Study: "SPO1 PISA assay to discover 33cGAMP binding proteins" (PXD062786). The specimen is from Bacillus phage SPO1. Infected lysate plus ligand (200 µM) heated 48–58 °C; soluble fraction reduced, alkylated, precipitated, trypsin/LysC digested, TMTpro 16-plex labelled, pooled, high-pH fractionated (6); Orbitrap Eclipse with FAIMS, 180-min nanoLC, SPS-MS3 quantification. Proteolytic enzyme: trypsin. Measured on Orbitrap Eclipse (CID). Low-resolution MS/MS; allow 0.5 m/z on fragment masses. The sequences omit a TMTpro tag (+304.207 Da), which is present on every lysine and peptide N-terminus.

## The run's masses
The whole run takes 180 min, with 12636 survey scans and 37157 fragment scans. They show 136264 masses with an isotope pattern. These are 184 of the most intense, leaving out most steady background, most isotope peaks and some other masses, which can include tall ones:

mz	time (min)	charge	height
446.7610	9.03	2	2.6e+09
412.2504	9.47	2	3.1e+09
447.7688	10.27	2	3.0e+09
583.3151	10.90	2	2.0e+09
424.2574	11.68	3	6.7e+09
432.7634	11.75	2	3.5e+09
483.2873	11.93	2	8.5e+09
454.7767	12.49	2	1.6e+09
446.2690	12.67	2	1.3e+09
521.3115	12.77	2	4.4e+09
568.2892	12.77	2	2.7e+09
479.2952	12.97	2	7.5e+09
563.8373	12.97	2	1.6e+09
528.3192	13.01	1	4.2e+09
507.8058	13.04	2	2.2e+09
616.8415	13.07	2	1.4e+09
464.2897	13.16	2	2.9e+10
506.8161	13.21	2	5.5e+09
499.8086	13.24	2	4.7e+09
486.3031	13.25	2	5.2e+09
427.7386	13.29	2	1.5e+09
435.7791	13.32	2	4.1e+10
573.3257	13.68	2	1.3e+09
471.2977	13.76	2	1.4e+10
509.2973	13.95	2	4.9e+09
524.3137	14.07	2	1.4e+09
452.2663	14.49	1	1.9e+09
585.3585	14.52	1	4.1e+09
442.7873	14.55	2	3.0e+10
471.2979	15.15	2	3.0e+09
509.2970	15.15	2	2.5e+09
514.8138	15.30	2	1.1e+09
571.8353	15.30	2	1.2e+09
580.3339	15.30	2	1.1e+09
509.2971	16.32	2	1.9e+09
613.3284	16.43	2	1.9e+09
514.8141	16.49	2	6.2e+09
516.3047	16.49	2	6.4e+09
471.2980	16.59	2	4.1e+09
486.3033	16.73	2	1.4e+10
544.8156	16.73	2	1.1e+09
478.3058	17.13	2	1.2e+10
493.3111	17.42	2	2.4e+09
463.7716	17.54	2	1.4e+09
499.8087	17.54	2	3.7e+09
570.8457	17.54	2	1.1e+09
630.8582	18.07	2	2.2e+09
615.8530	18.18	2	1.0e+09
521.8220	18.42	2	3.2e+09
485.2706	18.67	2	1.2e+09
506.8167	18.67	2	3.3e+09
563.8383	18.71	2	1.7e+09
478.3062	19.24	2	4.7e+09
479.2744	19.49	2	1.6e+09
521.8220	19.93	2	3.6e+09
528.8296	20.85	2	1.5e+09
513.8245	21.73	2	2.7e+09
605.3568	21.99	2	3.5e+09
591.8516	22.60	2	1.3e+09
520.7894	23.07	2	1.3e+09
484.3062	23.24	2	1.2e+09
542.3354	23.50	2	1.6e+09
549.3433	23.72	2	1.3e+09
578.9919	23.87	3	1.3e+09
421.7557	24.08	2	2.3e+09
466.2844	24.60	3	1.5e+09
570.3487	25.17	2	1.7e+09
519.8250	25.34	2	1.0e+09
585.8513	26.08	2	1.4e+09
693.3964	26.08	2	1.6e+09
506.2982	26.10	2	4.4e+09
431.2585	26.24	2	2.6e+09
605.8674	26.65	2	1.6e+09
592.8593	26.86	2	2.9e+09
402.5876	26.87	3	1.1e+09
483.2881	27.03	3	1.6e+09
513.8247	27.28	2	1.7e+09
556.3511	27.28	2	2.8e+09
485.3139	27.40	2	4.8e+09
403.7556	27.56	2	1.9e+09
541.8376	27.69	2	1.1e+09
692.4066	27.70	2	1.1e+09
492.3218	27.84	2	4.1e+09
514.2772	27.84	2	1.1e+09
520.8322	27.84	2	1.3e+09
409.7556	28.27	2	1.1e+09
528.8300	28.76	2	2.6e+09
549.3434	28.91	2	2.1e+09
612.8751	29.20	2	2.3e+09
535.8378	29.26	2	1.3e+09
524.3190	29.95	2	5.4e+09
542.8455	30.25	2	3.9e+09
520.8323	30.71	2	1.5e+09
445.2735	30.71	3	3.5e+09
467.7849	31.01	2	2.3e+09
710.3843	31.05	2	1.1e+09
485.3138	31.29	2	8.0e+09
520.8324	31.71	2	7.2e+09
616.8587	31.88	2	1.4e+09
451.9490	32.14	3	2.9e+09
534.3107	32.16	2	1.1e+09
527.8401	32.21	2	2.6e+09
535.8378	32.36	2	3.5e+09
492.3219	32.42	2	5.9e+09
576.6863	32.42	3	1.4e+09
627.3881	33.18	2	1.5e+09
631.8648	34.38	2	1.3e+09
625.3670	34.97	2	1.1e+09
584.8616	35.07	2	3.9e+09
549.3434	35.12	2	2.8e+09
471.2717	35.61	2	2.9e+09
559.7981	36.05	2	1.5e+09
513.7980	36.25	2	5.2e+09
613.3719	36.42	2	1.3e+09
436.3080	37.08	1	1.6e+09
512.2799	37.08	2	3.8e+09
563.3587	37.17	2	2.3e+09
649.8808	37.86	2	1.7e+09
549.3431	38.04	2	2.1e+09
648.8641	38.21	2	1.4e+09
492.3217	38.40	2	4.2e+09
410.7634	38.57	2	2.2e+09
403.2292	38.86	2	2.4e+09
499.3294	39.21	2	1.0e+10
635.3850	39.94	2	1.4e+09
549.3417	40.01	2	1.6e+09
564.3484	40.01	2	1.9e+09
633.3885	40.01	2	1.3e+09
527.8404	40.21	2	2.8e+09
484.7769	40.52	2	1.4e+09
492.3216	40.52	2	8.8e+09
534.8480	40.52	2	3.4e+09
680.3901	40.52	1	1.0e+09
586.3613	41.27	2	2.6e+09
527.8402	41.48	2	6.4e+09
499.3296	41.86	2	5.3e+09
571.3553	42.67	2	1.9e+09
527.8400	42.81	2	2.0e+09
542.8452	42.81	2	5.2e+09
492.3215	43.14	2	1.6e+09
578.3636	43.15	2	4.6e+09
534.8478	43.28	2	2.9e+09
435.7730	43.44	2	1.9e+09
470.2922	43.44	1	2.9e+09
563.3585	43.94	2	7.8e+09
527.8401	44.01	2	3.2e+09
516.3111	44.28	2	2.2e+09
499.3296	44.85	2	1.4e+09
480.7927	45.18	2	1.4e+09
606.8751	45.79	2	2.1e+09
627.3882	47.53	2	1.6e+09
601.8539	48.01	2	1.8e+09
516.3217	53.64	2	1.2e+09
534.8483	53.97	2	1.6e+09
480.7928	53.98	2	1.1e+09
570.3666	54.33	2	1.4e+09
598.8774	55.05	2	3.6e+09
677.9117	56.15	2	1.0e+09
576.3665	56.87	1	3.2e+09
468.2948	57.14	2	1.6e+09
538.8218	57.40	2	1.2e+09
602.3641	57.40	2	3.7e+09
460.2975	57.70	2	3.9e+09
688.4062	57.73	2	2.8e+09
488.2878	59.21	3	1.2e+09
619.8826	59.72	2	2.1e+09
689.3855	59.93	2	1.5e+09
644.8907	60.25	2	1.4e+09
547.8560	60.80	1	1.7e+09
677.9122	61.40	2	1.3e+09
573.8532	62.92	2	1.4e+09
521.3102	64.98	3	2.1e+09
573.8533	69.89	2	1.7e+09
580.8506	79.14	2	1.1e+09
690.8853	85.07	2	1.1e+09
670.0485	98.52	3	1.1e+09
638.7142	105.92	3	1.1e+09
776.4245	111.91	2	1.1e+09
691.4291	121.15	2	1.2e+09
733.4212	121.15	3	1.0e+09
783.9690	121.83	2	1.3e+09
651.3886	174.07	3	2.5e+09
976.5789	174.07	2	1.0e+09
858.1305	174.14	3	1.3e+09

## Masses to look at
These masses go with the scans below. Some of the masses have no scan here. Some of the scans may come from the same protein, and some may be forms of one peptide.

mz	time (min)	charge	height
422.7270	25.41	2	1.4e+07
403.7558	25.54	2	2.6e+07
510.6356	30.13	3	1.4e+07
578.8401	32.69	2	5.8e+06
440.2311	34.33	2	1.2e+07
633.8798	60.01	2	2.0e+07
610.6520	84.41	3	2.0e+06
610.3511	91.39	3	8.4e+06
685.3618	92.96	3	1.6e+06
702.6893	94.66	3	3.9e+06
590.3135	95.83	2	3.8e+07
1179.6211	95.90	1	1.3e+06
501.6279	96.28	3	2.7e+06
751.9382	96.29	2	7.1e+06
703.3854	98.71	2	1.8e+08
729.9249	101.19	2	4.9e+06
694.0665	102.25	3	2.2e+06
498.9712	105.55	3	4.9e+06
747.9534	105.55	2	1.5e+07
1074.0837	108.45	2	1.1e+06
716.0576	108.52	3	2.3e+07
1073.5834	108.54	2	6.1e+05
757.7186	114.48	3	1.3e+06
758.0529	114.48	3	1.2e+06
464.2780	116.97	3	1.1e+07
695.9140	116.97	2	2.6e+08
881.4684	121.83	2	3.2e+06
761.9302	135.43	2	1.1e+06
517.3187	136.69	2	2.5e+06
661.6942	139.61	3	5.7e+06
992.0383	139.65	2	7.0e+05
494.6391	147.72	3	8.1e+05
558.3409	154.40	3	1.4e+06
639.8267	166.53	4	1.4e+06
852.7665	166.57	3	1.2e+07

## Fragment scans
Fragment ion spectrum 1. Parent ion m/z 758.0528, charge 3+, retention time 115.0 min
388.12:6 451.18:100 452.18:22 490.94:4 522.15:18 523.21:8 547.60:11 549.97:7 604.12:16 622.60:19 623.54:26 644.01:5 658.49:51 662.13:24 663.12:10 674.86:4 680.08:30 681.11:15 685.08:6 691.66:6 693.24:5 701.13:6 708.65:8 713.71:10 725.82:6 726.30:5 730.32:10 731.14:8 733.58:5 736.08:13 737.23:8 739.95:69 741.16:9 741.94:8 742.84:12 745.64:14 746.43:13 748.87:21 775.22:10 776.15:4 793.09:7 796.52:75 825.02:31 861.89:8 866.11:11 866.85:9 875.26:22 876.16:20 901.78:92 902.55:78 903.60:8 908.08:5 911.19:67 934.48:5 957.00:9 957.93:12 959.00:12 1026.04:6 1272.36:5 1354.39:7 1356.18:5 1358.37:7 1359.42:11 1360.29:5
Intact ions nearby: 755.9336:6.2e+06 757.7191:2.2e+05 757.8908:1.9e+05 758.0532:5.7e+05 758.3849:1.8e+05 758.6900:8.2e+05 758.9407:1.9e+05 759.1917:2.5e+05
Identified fragments:
451.18 → y1
901.78 → b14-H2O²⁺
796.52 → b11²⁺
739.95 → b10²⁺
911.19 → b14²⁺
658.49 → b9²⁺
825.02 → b12²⁺
680.08 → y4
623.54 → y9²⁺ or y3
452.18 → y1 13C
875.26 → b13²⁺
622.60 → b8²⁺
522.15 → y2
681.11 → y4 13C
523.21 → y2 13C
Proposed sequence: DNDDYVAM[+15.9949]AYIGTAK via the M+1 peak [99%]

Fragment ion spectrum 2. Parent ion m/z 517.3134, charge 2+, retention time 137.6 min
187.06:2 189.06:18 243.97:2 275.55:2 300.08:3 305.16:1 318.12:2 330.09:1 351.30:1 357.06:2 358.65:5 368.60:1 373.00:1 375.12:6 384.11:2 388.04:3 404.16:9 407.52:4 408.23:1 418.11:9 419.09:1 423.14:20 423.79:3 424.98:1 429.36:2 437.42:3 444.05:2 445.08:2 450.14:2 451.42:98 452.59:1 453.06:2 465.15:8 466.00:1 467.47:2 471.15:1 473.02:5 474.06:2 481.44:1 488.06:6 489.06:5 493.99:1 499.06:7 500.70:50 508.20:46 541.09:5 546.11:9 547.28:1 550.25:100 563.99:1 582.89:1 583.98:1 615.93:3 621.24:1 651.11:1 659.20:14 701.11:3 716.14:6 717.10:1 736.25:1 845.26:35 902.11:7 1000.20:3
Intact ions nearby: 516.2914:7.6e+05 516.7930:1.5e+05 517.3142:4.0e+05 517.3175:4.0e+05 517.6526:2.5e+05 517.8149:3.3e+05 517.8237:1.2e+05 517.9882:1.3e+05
Identified fragments:
508.20 → prec-H2O²⁺
845.26 → b5
189.06 → y2
659.20 → b3
418.11 → b1
546.11 → b2
375.12 → y4
716.14 → b4
488.06 → y5
357.06 → y4-H2O
419.09 → b1 13C
717.10 → b4 13C
547.28 → b2 13C
Proposed sequence: IQLGEGL [99%]

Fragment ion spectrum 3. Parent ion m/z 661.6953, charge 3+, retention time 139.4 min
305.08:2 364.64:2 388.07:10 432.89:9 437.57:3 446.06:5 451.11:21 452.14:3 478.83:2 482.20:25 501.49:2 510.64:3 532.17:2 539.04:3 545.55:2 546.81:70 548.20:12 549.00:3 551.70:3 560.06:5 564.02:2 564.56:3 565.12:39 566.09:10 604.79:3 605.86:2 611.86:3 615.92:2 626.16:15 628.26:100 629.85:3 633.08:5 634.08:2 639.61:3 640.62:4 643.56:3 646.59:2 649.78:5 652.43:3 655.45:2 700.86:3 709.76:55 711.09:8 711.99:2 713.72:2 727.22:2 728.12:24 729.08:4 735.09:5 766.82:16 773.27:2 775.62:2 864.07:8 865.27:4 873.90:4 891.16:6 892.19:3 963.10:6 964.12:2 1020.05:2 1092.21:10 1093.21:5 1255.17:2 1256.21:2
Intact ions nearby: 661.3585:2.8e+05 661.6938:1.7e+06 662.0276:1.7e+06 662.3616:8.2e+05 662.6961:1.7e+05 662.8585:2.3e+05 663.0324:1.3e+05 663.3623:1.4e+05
Identified fragments:
628.26 → b8²⁺
546.81 → b7²⁺
709.76 → b9²⁺
565.12 → y2
482.20 → b6²⁺
728.12 → y3
451.11 → y1
766.82 → b10²⁺
548.20 → y2-NH3
566.09 → y2 13C
1092.21 → b7
432.89 → b5²⁺ or y1-H2O
864.07 → b5
711.09 → y3-NH3
891.16 → y4
1093.21 → b7 13C
735.09 → b4
446.06 → y4²⁺
560.06 → y6²⁺
729.08 → y3 13C
865.27 → b5 13C
510.64 → y5²⁺
539.04 → b2
452.14 → y1 13C
892.19 → y4 13C
711.99 → y3-NH3 13C
Proposed sequence: SFPVEVEYYNK [99%]

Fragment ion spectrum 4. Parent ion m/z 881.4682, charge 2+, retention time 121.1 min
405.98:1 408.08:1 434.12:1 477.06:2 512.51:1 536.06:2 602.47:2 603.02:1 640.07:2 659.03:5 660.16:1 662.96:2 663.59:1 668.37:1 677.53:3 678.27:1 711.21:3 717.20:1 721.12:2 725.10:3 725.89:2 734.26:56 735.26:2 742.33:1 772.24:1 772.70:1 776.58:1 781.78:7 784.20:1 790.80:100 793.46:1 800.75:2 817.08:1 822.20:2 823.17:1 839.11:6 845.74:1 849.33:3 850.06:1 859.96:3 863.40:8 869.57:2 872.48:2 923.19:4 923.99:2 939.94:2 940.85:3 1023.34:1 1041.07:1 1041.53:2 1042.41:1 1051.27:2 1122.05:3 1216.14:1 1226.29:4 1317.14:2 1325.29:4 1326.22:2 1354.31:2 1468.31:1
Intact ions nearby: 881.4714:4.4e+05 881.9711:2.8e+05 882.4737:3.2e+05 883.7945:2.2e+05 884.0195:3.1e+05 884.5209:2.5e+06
Identified fragments:
839.11 → b6
1226.29 → b10
923.19 → y8
711.21 → b4
1051.27 → y10
640.07 → b3
721.12 → y6
822.20 → y7
823.17 → y7 13C
Proposed sequence: TAYAGATTGQQLLY [90%]

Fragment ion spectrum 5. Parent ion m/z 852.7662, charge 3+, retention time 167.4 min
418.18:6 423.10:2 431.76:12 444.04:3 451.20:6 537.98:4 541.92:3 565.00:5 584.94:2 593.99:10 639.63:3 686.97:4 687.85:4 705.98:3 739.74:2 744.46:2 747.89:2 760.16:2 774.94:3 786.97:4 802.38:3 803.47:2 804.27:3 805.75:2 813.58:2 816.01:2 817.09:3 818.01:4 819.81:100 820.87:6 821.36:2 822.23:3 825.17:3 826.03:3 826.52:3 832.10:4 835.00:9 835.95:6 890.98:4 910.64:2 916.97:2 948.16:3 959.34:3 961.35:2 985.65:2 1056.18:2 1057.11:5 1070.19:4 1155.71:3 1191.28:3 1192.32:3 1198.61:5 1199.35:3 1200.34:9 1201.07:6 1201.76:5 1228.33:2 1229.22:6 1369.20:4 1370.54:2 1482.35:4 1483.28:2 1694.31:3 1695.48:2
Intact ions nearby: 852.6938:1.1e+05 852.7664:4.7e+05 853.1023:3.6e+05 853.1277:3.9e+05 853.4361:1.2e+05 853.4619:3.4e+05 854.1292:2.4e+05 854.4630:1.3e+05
Identified fragments:
431.76 → y7²⁺
593.99 → y10²⁺
418.18 → b1
565.00 → b2
832.10 → b5-H2O
686.97 → y12²⁺
1482.35 → b11
1191.28 → b19²⁺
825.17 → y14²⁺
444.04 → y3
774.94 → y6
1483.28 → b11 13C
1056.18 → y9-H2O
Proposed sequence: LFLGDGFEGEIPDSSEDLRR [99%]

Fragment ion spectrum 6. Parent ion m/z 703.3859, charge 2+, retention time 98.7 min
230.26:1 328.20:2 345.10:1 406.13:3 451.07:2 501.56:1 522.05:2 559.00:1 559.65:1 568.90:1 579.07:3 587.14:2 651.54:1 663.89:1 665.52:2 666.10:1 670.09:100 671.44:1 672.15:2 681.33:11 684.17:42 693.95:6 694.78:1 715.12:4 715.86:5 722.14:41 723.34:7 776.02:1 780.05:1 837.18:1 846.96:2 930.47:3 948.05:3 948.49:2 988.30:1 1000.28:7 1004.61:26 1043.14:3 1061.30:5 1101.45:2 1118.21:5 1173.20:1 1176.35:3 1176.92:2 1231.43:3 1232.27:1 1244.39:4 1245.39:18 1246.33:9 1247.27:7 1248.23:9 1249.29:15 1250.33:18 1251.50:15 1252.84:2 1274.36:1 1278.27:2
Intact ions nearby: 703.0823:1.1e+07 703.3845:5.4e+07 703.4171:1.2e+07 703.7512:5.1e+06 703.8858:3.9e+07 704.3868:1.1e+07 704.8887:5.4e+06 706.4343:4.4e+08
Identified fragments:
684.17 → b3
722.14 → y6
1000.28 → y8
1118.21 → b7
1061.30 → b6
1231.43 → b8
406.13 → b1
1232.27 → b8 13C
Proposed sequence: TYDYTIGIR [99%]

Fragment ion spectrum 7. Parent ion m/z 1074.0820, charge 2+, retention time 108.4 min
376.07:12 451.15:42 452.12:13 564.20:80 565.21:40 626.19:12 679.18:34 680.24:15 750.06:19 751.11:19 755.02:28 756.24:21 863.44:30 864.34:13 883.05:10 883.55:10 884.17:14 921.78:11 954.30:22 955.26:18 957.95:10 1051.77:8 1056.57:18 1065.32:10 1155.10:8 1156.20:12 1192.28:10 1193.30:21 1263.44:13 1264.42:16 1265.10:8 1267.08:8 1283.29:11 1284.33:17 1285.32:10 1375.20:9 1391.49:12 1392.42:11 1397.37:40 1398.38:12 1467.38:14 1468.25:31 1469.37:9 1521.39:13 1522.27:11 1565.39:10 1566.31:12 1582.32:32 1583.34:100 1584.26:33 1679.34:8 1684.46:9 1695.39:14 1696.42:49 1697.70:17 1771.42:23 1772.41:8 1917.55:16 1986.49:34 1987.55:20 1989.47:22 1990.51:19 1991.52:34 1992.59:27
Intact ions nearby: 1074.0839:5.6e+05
Identified fragments:
564.20 → y2
451.15 → y1
565.21 → y2 13C
679.18 → y3
1582.32 → b12
863.44 → y5
755.02 → b4
954.30 → b6
750.06 → y4
680.24 → y3 13C
1467.38 → b11
1263.44 → y9
452.12 → y1 13C
864.34 → y5 13C
376.07 → b1
1391.49 → y10
626.19 → b3
1392.42 → y10 13C
1283.29 → b9
883.05 → b5
1192.28 → y8
1155.10 → b8
Proposed sequence: ASYEQANSQLADLK via the M+1 peak [50%]; ASYEQANSQ[+0.9840]LADLK [15%]; ASYEQAN[+0.9840]SQLADLK [15%]; ASYEQ[+0.9840]ANSQLADLK [5%]; another sequence or form [15%]

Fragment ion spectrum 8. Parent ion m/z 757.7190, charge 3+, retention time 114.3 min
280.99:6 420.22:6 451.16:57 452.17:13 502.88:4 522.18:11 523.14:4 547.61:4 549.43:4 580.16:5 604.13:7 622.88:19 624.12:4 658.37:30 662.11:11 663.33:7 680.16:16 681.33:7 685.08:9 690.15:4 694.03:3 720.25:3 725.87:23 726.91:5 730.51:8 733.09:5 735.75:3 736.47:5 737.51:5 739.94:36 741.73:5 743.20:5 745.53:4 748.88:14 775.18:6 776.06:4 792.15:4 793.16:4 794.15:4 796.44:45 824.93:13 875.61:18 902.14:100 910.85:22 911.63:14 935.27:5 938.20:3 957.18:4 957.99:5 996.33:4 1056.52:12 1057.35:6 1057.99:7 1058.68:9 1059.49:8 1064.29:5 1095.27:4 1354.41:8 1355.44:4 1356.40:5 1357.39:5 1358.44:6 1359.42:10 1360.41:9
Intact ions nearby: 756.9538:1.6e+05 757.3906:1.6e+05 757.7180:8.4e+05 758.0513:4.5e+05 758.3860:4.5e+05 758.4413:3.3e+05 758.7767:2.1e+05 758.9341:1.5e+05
Identified fragments:
902.14 → b14-H2O²⁺
451.16 → y1
796.44 → b11²⁺
739.94 → b10²⁺
658.37 → b9²⁺
910.85 → b14²⁺
622.88 → b8²⁺
875.61 → b13²⁺
680.16 → y4
452.17 → y1 13C
824.93 → b12²⁺
522.18 → y2
681.33 → y4 13C
420.22 → b1
523.14 → y2 13C
Proposed sequence: DNDDYVAM[+15.9949]AYIGTAK [90%]

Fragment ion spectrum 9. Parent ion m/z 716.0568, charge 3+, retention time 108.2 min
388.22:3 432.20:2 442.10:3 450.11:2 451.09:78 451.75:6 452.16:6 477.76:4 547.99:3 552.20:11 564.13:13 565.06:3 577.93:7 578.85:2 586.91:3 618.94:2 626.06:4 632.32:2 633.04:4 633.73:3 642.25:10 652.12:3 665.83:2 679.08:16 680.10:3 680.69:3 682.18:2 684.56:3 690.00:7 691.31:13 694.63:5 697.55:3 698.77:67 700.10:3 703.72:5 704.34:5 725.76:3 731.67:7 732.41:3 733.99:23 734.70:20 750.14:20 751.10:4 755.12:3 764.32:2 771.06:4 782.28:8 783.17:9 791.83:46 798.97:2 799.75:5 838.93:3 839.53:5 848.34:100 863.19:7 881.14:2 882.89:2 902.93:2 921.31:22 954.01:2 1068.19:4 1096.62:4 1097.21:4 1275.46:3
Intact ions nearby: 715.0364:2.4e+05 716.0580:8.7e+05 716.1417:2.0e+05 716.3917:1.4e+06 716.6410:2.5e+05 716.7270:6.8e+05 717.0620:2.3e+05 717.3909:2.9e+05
Identified fragments:
848.34 → b13²⁺
451.09 → y1
698.77 → b10²⁺
791.83 → b12²⁺
733.99 → b11²⁺
750.14 → y4
679.08 → y3
564.13 → y2
642.25 → b9²⁺
783.17 → b12-H2O²⁺ or b12-NH3²⁺
863.19 → y5
1068.19 → b7
751.10 → y4 13C
626.06 → b3
680.10 → y3 13C
755.12 → b4
565.06 → y2 13C
632.32 → y9²⁺
Proposed sequence: ASYEQANSQLADLK [99%]

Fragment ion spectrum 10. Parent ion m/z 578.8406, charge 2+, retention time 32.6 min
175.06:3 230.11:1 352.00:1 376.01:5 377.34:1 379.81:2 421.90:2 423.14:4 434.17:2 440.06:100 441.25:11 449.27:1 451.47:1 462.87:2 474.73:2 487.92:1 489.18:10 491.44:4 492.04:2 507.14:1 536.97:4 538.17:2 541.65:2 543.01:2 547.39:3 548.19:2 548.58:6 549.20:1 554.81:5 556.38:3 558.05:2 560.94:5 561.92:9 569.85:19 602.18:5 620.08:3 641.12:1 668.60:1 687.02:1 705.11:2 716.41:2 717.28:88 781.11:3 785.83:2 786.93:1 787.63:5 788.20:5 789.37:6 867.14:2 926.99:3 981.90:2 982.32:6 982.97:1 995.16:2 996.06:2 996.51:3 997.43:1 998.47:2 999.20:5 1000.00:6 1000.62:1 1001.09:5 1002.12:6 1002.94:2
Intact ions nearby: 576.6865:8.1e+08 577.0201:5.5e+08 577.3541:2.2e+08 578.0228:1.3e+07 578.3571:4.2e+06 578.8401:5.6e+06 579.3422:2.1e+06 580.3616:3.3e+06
Identified fragments:
440.06 → y4
717.28 → b4
569.85 → prec-H2O²⁺
441.25 → y4 13C
489.18 → b2
982.32 → b7
376.01 → b1
602.18 → b3
788.20 → b5
175.06 → y1
Proposed sequence: ALIN[+0.9840]AGHR [98%]

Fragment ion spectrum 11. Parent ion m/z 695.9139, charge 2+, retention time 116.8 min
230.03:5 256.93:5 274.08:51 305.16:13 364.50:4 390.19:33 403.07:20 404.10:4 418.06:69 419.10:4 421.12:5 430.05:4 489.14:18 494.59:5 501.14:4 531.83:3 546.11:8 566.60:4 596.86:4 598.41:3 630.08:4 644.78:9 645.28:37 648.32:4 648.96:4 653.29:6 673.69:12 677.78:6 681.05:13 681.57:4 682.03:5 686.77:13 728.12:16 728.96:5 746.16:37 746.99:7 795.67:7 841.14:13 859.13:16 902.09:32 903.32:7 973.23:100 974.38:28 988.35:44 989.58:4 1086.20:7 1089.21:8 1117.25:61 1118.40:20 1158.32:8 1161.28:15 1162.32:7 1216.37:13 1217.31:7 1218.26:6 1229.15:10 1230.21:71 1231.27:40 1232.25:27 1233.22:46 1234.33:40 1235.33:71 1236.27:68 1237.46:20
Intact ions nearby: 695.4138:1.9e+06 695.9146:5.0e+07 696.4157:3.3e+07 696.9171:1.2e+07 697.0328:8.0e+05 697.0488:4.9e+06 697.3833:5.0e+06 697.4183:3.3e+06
Identified fragments:
973.23 → y9
418.06 → b1
1117.25 → b8
274.08 → y2
988.35 → b7
645.28 → b4 or y5
746.16 → y6
390.19 → a1
902.09 → y8
974.38 → y9 13C
403.07 → y3
1118.40 → b8 13C
489.14 → b2
859.13 → b6
728.12 → y6-H2O or b5-H2O
1216.37 → b9
686.77 → prec-H2O²⁺
841.14 → b6-H2O
546.11 → b3
746.99 → y6 13C
1217.31 → b9 13C
256.93 → y2-NH3
419.10 → b1 13C
404.10 → y3 13C
Proposed sequence: IAGVTLEEVR [99%]

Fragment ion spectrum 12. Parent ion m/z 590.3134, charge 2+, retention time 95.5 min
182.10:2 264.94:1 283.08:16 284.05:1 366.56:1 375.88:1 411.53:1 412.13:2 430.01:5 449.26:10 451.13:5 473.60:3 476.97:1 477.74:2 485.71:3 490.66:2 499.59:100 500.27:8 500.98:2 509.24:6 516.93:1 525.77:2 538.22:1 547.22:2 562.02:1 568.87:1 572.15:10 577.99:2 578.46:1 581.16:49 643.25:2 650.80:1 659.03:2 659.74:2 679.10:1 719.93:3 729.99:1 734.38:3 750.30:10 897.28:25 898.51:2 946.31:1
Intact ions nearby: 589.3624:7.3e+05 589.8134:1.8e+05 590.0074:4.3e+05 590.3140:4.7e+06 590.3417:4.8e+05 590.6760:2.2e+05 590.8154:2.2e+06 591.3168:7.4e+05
Identified fragments:
581.16 → prec-H2O²⁺
897.28 → b6
283.08 → y2
449.26 → a2
750.30 → b5
430.01 → y3
500.98 → y4
Proposed sequence: TATTAFTY [99%]

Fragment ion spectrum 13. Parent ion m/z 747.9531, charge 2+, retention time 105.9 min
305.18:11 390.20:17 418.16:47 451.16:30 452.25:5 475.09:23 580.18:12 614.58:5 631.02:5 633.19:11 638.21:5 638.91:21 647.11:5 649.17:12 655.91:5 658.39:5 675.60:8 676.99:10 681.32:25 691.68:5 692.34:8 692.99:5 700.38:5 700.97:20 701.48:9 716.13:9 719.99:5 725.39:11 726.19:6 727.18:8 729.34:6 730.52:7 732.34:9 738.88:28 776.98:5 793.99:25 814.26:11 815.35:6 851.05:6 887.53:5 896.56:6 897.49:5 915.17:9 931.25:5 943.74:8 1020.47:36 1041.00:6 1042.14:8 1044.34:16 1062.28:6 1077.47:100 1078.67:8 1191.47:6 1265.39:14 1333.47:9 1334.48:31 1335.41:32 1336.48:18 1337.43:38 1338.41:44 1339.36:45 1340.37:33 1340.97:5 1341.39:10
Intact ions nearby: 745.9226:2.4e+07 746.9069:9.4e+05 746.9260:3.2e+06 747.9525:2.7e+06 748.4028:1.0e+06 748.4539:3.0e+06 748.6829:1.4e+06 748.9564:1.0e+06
Identified fragments:
1077.47 → y7
418.16 → b1
1020.47 → y6
451.16 → y1
738.88 → prec-H2O²⁺
681.32 → y3
475.09 → b2
390.20 → a1
1044.34 → b7
580.18 → y2
814.26 → b5
1078.67 → y7 13C
815.35 → b5 13C
452.25 → y1 13C
Proposed sequence: LGPELTEK [98%]

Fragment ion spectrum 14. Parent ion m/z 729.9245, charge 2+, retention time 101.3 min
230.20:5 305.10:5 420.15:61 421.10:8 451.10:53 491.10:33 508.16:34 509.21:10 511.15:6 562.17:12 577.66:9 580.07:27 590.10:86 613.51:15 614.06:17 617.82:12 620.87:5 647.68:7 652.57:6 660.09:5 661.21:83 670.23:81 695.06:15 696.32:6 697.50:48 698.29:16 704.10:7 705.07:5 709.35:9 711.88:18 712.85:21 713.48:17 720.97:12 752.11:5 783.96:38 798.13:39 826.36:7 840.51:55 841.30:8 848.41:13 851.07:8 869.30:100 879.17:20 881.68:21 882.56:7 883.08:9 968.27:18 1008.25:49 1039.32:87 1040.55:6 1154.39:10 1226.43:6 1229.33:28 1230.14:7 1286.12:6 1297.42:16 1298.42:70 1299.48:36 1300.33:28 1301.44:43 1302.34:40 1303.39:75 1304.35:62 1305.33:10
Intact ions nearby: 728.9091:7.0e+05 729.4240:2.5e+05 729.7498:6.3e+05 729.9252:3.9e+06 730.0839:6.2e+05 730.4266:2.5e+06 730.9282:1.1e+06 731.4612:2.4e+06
Identified fragments:
869.30 → y5
1039.32 → y7
590.10 → b3
661.21 → b4
420.15 → b1
451.10 → y1
1008.25 → b7
798.13 → y4
491.10 → b2
580.07 → y2
879.17 → b6
968.27 → y6
562.17 → a3 or y2-H2O
720.97 → prec-H2O²⁺
709.35 → y3-H2O
421.10 → b1 13C
704.10 → a5
511.15 → y7-H2O²⁺
Proposed sequence: DAVAAFEK [99%]

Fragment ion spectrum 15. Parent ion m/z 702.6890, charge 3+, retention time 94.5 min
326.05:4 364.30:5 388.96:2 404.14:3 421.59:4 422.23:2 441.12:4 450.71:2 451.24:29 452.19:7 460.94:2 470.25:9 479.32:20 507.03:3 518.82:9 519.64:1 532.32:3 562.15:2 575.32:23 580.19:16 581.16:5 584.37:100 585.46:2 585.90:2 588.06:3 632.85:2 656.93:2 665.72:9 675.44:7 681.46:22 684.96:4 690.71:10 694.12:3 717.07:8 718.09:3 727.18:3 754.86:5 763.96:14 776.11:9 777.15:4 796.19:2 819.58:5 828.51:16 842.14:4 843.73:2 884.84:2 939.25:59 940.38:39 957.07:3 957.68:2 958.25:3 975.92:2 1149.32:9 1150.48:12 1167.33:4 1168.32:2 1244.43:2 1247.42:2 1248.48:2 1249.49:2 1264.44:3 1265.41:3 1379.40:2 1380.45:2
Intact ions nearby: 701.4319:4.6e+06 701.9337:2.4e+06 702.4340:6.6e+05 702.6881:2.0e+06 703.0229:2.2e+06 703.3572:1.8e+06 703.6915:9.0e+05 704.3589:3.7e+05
Identified fragments:
584.37 → y7²⁺
939.25 → b5
940.38 → b5 13C
451.24 → y1
575.32 → b7²⁺ or y7-H2O²⁺
681.46 → b9-H2O²⁺
479.32 → y5²⁺
580.19 → y2
828.51 → b11²⁺
763.96 → b10²⁺
1150.48 → y7-NH3
690.71 → b9²⁺
776.11 → b4
518.82 → b6²⁺
470.25 → b5²⁺ or y5-H2O²⁺
665.72 → y8²⁺
1149.32 → b7
452.19 → y1 13C
581.16 → y2 13C
754.86 → b10-H2O²⁺
421.59 → y4²⁺
1167.33 → y7
777.15 → b4 13C
842.14 → y4
957.07 → y5
1264.44 → b8
1265.41 → b8 13C
727.18 → y3
532.32 → b2
404.14 → b1
1168.32 → y7 13C
1379.40 → b9
1380.45 → b9 13C
Proposed sequence: VQEDYPLDDM[+15.9949]EK [99%]

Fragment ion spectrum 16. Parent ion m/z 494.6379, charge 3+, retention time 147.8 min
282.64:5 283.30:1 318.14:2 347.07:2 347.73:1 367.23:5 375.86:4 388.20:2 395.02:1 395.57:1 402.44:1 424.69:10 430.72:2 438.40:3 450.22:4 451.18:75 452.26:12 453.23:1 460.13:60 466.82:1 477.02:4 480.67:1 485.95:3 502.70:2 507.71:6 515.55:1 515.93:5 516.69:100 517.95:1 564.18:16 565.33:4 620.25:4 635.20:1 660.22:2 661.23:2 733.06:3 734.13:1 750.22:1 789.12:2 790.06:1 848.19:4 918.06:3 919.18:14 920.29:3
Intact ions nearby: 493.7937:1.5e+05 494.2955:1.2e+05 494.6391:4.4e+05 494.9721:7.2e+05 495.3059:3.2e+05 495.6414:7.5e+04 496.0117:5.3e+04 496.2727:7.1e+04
Identified fragments:
516.69 → b6²⁺
451.18 → y1
460.13 → b5²⁺
564.18 → y2
452.26 → y1 13C
282.64 → y2²⁺
565.33 → y2 13C
Proposed sequence: ELLEELK [70%]; another sequence or form [30%]

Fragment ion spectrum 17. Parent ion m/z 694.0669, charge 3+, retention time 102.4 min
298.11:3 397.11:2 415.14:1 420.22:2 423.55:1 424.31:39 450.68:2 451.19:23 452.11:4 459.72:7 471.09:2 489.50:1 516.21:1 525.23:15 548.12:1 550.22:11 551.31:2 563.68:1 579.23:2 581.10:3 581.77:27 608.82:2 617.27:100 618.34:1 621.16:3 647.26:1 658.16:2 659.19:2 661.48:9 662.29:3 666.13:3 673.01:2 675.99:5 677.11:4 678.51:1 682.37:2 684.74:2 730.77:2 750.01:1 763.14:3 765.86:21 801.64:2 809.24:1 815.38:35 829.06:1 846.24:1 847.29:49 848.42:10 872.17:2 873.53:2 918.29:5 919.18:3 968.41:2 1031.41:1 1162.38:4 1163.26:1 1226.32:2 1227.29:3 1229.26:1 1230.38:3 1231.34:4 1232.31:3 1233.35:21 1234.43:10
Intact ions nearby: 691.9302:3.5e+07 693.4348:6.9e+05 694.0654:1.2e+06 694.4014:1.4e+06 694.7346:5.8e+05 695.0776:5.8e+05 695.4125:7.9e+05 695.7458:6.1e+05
Identified fragments:
617.27 → b11²⁺
847.29 → y5
424.31 → y5²⁺
815.38 → b15²⁺
581.77 → b10²⁺
451.19 → y1
1233.35 → b11
765.86 → b14²⁺
525.23 → b9²⁺
550.22 → y2
1234.43 → b11 13C
848.42 → y5 13C
459.72 → y6²⁺
918.29 → y6
452.11 → y1 13C
1162.38 → b10
1230.38 → y9
621.16 → y3
763.14 → b6
919.18 → y6 13C
551.31 → y2 13C
1163.26 → b10 13C
Proposed sequence: SAGGSVSQALAPEAVK [99%]

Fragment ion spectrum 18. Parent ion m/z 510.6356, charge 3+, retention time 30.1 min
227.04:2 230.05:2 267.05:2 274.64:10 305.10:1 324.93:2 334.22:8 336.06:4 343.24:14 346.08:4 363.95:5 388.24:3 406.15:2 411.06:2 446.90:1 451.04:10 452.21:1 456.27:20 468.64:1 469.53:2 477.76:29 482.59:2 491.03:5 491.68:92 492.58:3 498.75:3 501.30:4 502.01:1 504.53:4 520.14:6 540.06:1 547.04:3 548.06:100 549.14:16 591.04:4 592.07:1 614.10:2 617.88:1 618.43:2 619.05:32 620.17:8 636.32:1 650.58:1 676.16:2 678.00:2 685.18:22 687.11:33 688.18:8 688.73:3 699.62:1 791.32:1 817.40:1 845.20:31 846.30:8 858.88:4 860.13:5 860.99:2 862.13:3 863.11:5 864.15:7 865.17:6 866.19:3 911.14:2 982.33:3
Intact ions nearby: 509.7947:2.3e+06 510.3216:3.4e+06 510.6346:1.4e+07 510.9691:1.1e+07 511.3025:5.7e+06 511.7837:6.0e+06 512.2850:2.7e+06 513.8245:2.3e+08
Identified fragments:
548.06 → y2
491.68 → b6²⁺
619.05 → b3
845.20 → b5
685.18 → y3
456.27 → y5²⁺
549.14 → y2 13C
343.24 → y3²⁺
274.64 → y2²⁺
451.04 → y1
846.30 → b5 13C
620.17 → b3 13C
520.14 → b2
982.33 → b6
406.15 → b1
452.21 → y1 13C
Proposed sequence: TNVPEHPK [99%]

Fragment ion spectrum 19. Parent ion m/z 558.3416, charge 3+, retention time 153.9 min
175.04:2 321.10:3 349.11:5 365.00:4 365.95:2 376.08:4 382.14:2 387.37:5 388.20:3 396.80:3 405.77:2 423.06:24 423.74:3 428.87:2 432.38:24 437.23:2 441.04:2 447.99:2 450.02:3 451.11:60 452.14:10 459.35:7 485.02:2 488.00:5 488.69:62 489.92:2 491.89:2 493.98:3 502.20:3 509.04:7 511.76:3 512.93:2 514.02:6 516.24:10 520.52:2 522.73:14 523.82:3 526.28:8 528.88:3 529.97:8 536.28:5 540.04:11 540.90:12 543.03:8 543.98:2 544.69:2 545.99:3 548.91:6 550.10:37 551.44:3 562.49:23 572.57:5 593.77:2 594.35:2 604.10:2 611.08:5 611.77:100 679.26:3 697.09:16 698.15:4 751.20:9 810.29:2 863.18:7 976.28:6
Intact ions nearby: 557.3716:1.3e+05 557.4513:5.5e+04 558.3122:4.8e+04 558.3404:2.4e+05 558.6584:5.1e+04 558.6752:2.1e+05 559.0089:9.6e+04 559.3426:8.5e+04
Identified fragments:
611.77 → b9²⁺
488.69 → b7²⁺
451.11 → y1
550.10 → y2
423.06 → b6-H2O²⁺
562.49 → b8²⁺
697.09 → y3
452.14 → y1 13C
863.18 → b6
976.28 → b7
698.15 → y3 13C
810.29 → y4
441.04 → y5²⁺
Proposed sequence: EATVSALFVK [99%]

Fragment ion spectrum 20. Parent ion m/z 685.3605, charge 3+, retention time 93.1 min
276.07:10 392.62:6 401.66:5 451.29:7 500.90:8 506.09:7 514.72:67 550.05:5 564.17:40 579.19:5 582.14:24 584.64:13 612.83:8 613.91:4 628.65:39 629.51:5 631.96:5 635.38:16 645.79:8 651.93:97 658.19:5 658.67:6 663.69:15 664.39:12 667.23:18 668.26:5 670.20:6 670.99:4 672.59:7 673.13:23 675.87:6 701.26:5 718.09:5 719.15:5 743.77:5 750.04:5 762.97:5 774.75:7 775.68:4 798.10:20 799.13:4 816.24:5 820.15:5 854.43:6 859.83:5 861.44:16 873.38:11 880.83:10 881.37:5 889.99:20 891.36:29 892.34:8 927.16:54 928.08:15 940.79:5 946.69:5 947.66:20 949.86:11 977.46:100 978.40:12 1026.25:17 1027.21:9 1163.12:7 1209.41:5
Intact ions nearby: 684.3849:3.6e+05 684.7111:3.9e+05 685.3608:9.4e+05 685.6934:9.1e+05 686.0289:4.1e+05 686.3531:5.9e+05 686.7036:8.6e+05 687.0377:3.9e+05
Identified fragments:
514.72 → b7²⁺
927.16 → y7
564.17 → b8²⁺
628.65 → b9²⁺
891.36 → b6
582.14 → y9²⁺
889.99 → b13²⁺
798.10 → y6
1026.25 → y8
928.08 → y7 13C
873.38 → b6-H2O
276.07 → y2
880.83 → b13-H2O²⁺
1027.21 → y8 13C
892.34 → b6 13C
506.09 → y4
774.75 → b11²⁺
820.15 → b5
799.13 → y6 13C
Proposed sequence: ITISTAHVEYETETR [99%]

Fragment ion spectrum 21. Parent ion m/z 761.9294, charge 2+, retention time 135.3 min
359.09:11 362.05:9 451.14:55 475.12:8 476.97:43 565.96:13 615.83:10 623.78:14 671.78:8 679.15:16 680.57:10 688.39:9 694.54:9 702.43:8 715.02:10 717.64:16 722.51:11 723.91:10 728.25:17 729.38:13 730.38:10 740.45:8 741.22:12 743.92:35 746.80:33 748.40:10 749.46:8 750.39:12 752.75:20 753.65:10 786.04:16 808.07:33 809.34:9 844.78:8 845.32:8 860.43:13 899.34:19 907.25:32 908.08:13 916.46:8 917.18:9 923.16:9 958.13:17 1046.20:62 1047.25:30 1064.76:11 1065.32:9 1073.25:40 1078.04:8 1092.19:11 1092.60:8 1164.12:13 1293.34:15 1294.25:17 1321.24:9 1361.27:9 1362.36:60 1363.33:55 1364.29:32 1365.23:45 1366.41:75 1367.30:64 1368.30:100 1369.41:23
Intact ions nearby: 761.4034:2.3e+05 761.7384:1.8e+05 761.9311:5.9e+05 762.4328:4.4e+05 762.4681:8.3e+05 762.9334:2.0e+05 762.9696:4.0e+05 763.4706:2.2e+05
Identified fragments:
1046.20 → y9
476.97 → b2
808.07 → b5
907.25 → b6
1047.25 → y9 13C
752.75 → prec-H2O²⁺
899.34 → y8
786.04 → y7
908.08 → b6 13C
359.09 → y3
715.02 → y6
362.05 → b1
Proposed sequence: GDFLAVQEIAR [90%]

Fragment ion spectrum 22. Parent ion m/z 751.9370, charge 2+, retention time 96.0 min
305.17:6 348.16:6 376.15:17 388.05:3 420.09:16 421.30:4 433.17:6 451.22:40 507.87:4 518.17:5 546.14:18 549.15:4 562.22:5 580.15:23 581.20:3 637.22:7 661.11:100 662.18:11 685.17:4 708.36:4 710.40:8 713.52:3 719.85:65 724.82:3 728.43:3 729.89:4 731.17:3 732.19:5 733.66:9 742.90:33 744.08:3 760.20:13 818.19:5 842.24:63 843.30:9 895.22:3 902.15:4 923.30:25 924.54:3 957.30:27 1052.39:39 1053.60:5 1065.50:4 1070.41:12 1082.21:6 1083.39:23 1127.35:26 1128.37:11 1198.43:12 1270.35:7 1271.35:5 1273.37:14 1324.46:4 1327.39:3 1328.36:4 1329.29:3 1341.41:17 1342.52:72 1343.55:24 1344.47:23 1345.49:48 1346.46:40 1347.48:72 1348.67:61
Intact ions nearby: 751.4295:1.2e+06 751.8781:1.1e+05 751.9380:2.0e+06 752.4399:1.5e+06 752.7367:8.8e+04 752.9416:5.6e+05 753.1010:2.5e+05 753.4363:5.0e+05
Identified fragments:
661.11 → b4
842.24 → y4
451.22 → y1
1052.39 → b7
742.90 → prec-H2O²⁺
957.30 → y5
1127.35 → y7
923.30 → b6
580.15 → y2
546.14 → b3
376.15 → b1
760.20 → b5
1070.41 → y6
662.18 → b4 13C
1128.37 → y7 13C
843.30 → y4 13C
348.16 → a1
518.17 → a3
562.22 → y2-H2O
581.20 → y2 13C
Proposed sequence: AGLDVYEK [99%]

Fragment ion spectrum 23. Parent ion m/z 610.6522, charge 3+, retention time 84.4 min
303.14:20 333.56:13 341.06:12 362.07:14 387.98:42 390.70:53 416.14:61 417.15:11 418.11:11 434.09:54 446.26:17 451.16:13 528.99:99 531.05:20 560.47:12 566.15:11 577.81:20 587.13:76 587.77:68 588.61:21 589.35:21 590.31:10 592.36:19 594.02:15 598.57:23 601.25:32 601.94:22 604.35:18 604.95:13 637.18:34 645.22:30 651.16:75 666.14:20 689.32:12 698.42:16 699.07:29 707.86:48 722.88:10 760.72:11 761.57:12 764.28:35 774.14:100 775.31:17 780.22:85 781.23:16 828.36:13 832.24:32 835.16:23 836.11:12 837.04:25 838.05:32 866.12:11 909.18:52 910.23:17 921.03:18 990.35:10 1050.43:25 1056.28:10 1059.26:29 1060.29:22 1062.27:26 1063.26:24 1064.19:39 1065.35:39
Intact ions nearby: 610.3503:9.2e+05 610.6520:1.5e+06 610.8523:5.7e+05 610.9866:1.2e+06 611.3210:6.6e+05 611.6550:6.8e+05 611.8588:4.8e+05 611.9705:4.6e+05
Identified fragments:
774.14 → b4
528.99 → y5 or y10²⁺
780.22 → y8
651.16 → b9²⁺
416.14 → y4
434.09 → b1
390.70 → y8²⁺
909.18 → y9
707.86 → b10²⁺
764.28 → b11²⁺
645.22 → b3
1050.43 → b6
303.14 → y3
531.05 → b2
666.14 → y6
910.23 → y9 13C
775.31 → b4 13C
781.23 → y8 13C
362.07 → y7²⁺
828.36 → b13²⁺
333.56 → y6²⁺
417.15 → y4 13C
1056.28 → y10
Proposed sequence: EPNEFEGGHILGAR [99%]

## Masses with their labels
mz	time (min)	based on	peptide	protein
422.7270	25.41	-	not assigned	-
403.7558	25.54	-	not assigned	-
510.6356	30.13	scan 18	TNVPEHPK	-
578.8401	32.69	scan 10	ALIN[+0.9840]AGHR	-
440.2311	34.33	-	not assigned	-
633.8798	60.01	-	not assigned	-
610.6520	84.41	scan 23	EPNEFEGGHILGAR	-
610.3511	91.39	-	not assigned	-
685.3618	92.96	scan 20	ITISTAHVEYETETR	-
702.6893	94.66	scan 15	VQEDYPLDDM[+15.9949]EK	Putative gene 57 protein (O48411)
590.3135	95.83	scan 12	TATTAFTY	Putative gene 57 protein (O48411)
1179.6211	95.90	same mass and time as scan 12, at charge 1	TATTAFTY	Putative gene 57 protein (O48411)
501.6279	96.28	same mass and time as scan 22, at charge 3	AGLDVYEK	-
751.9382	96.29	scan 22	AGLDVYEK	-
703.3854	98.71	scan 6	TYDYTIGIR	-
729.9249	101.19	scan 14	DAVAAFEK	-
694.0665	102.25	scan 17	SAGGSVSQALAPEAVK	-
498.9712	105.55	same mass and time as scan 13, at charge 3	LGPELTEK	-
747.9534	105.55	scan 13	LGPELTEK	-
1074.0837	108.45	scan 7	ASYEQANSQLADLK via the M+1 peak (modification uncertain)	-
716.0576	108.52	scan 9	ASYEQANSQLADLK	-
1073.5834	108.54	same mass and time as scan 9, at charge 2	ASYEQANSQLADLK	-
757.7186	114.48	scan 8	DNDDYVAM[+15.9949]AYIGTAK	-
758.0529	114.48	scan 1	DNDDYVAM[+15.9949]AYIGTAK via the M+1 peak	-
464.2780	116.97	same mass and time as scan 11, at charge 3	IAGVTLEEVR	Putative gene 57 protein (O48411)
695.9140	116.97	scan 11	IAGVTLEEVR	Putative gene 57 protein (O48411)
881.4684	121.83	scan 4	TAYAGATTGQQLLY	-
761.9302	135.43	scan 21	GDFLAVQEIAR	-
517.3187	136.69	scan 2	IQLGEGL	-
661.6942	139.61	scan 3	SFPVEVEYYNK	-
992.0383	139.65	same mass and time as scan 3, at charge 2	SFPVEVEYYNK	-
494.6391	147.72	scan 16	ELLEELK (uncertain)	-
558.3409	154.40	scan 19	EATVSALFVK	Putative gene 57 protein (O48411)
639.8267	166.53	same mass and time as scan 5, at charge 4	LFLGDGFEGEIPDSSEDLRR	Putative gene 57 protein (O48411)
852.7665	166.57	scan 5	LFLGDGFEGEIPDSSEDLRR	Putative gene 57 protein (O48411)

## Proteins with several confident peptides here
- Scans 5, 11, 12, 15 and 19: 5 peptides of Putative gene 57 protein (57, O48411). These scans cover residues 5-24, 52-63 and 77-104 of its 113 residues.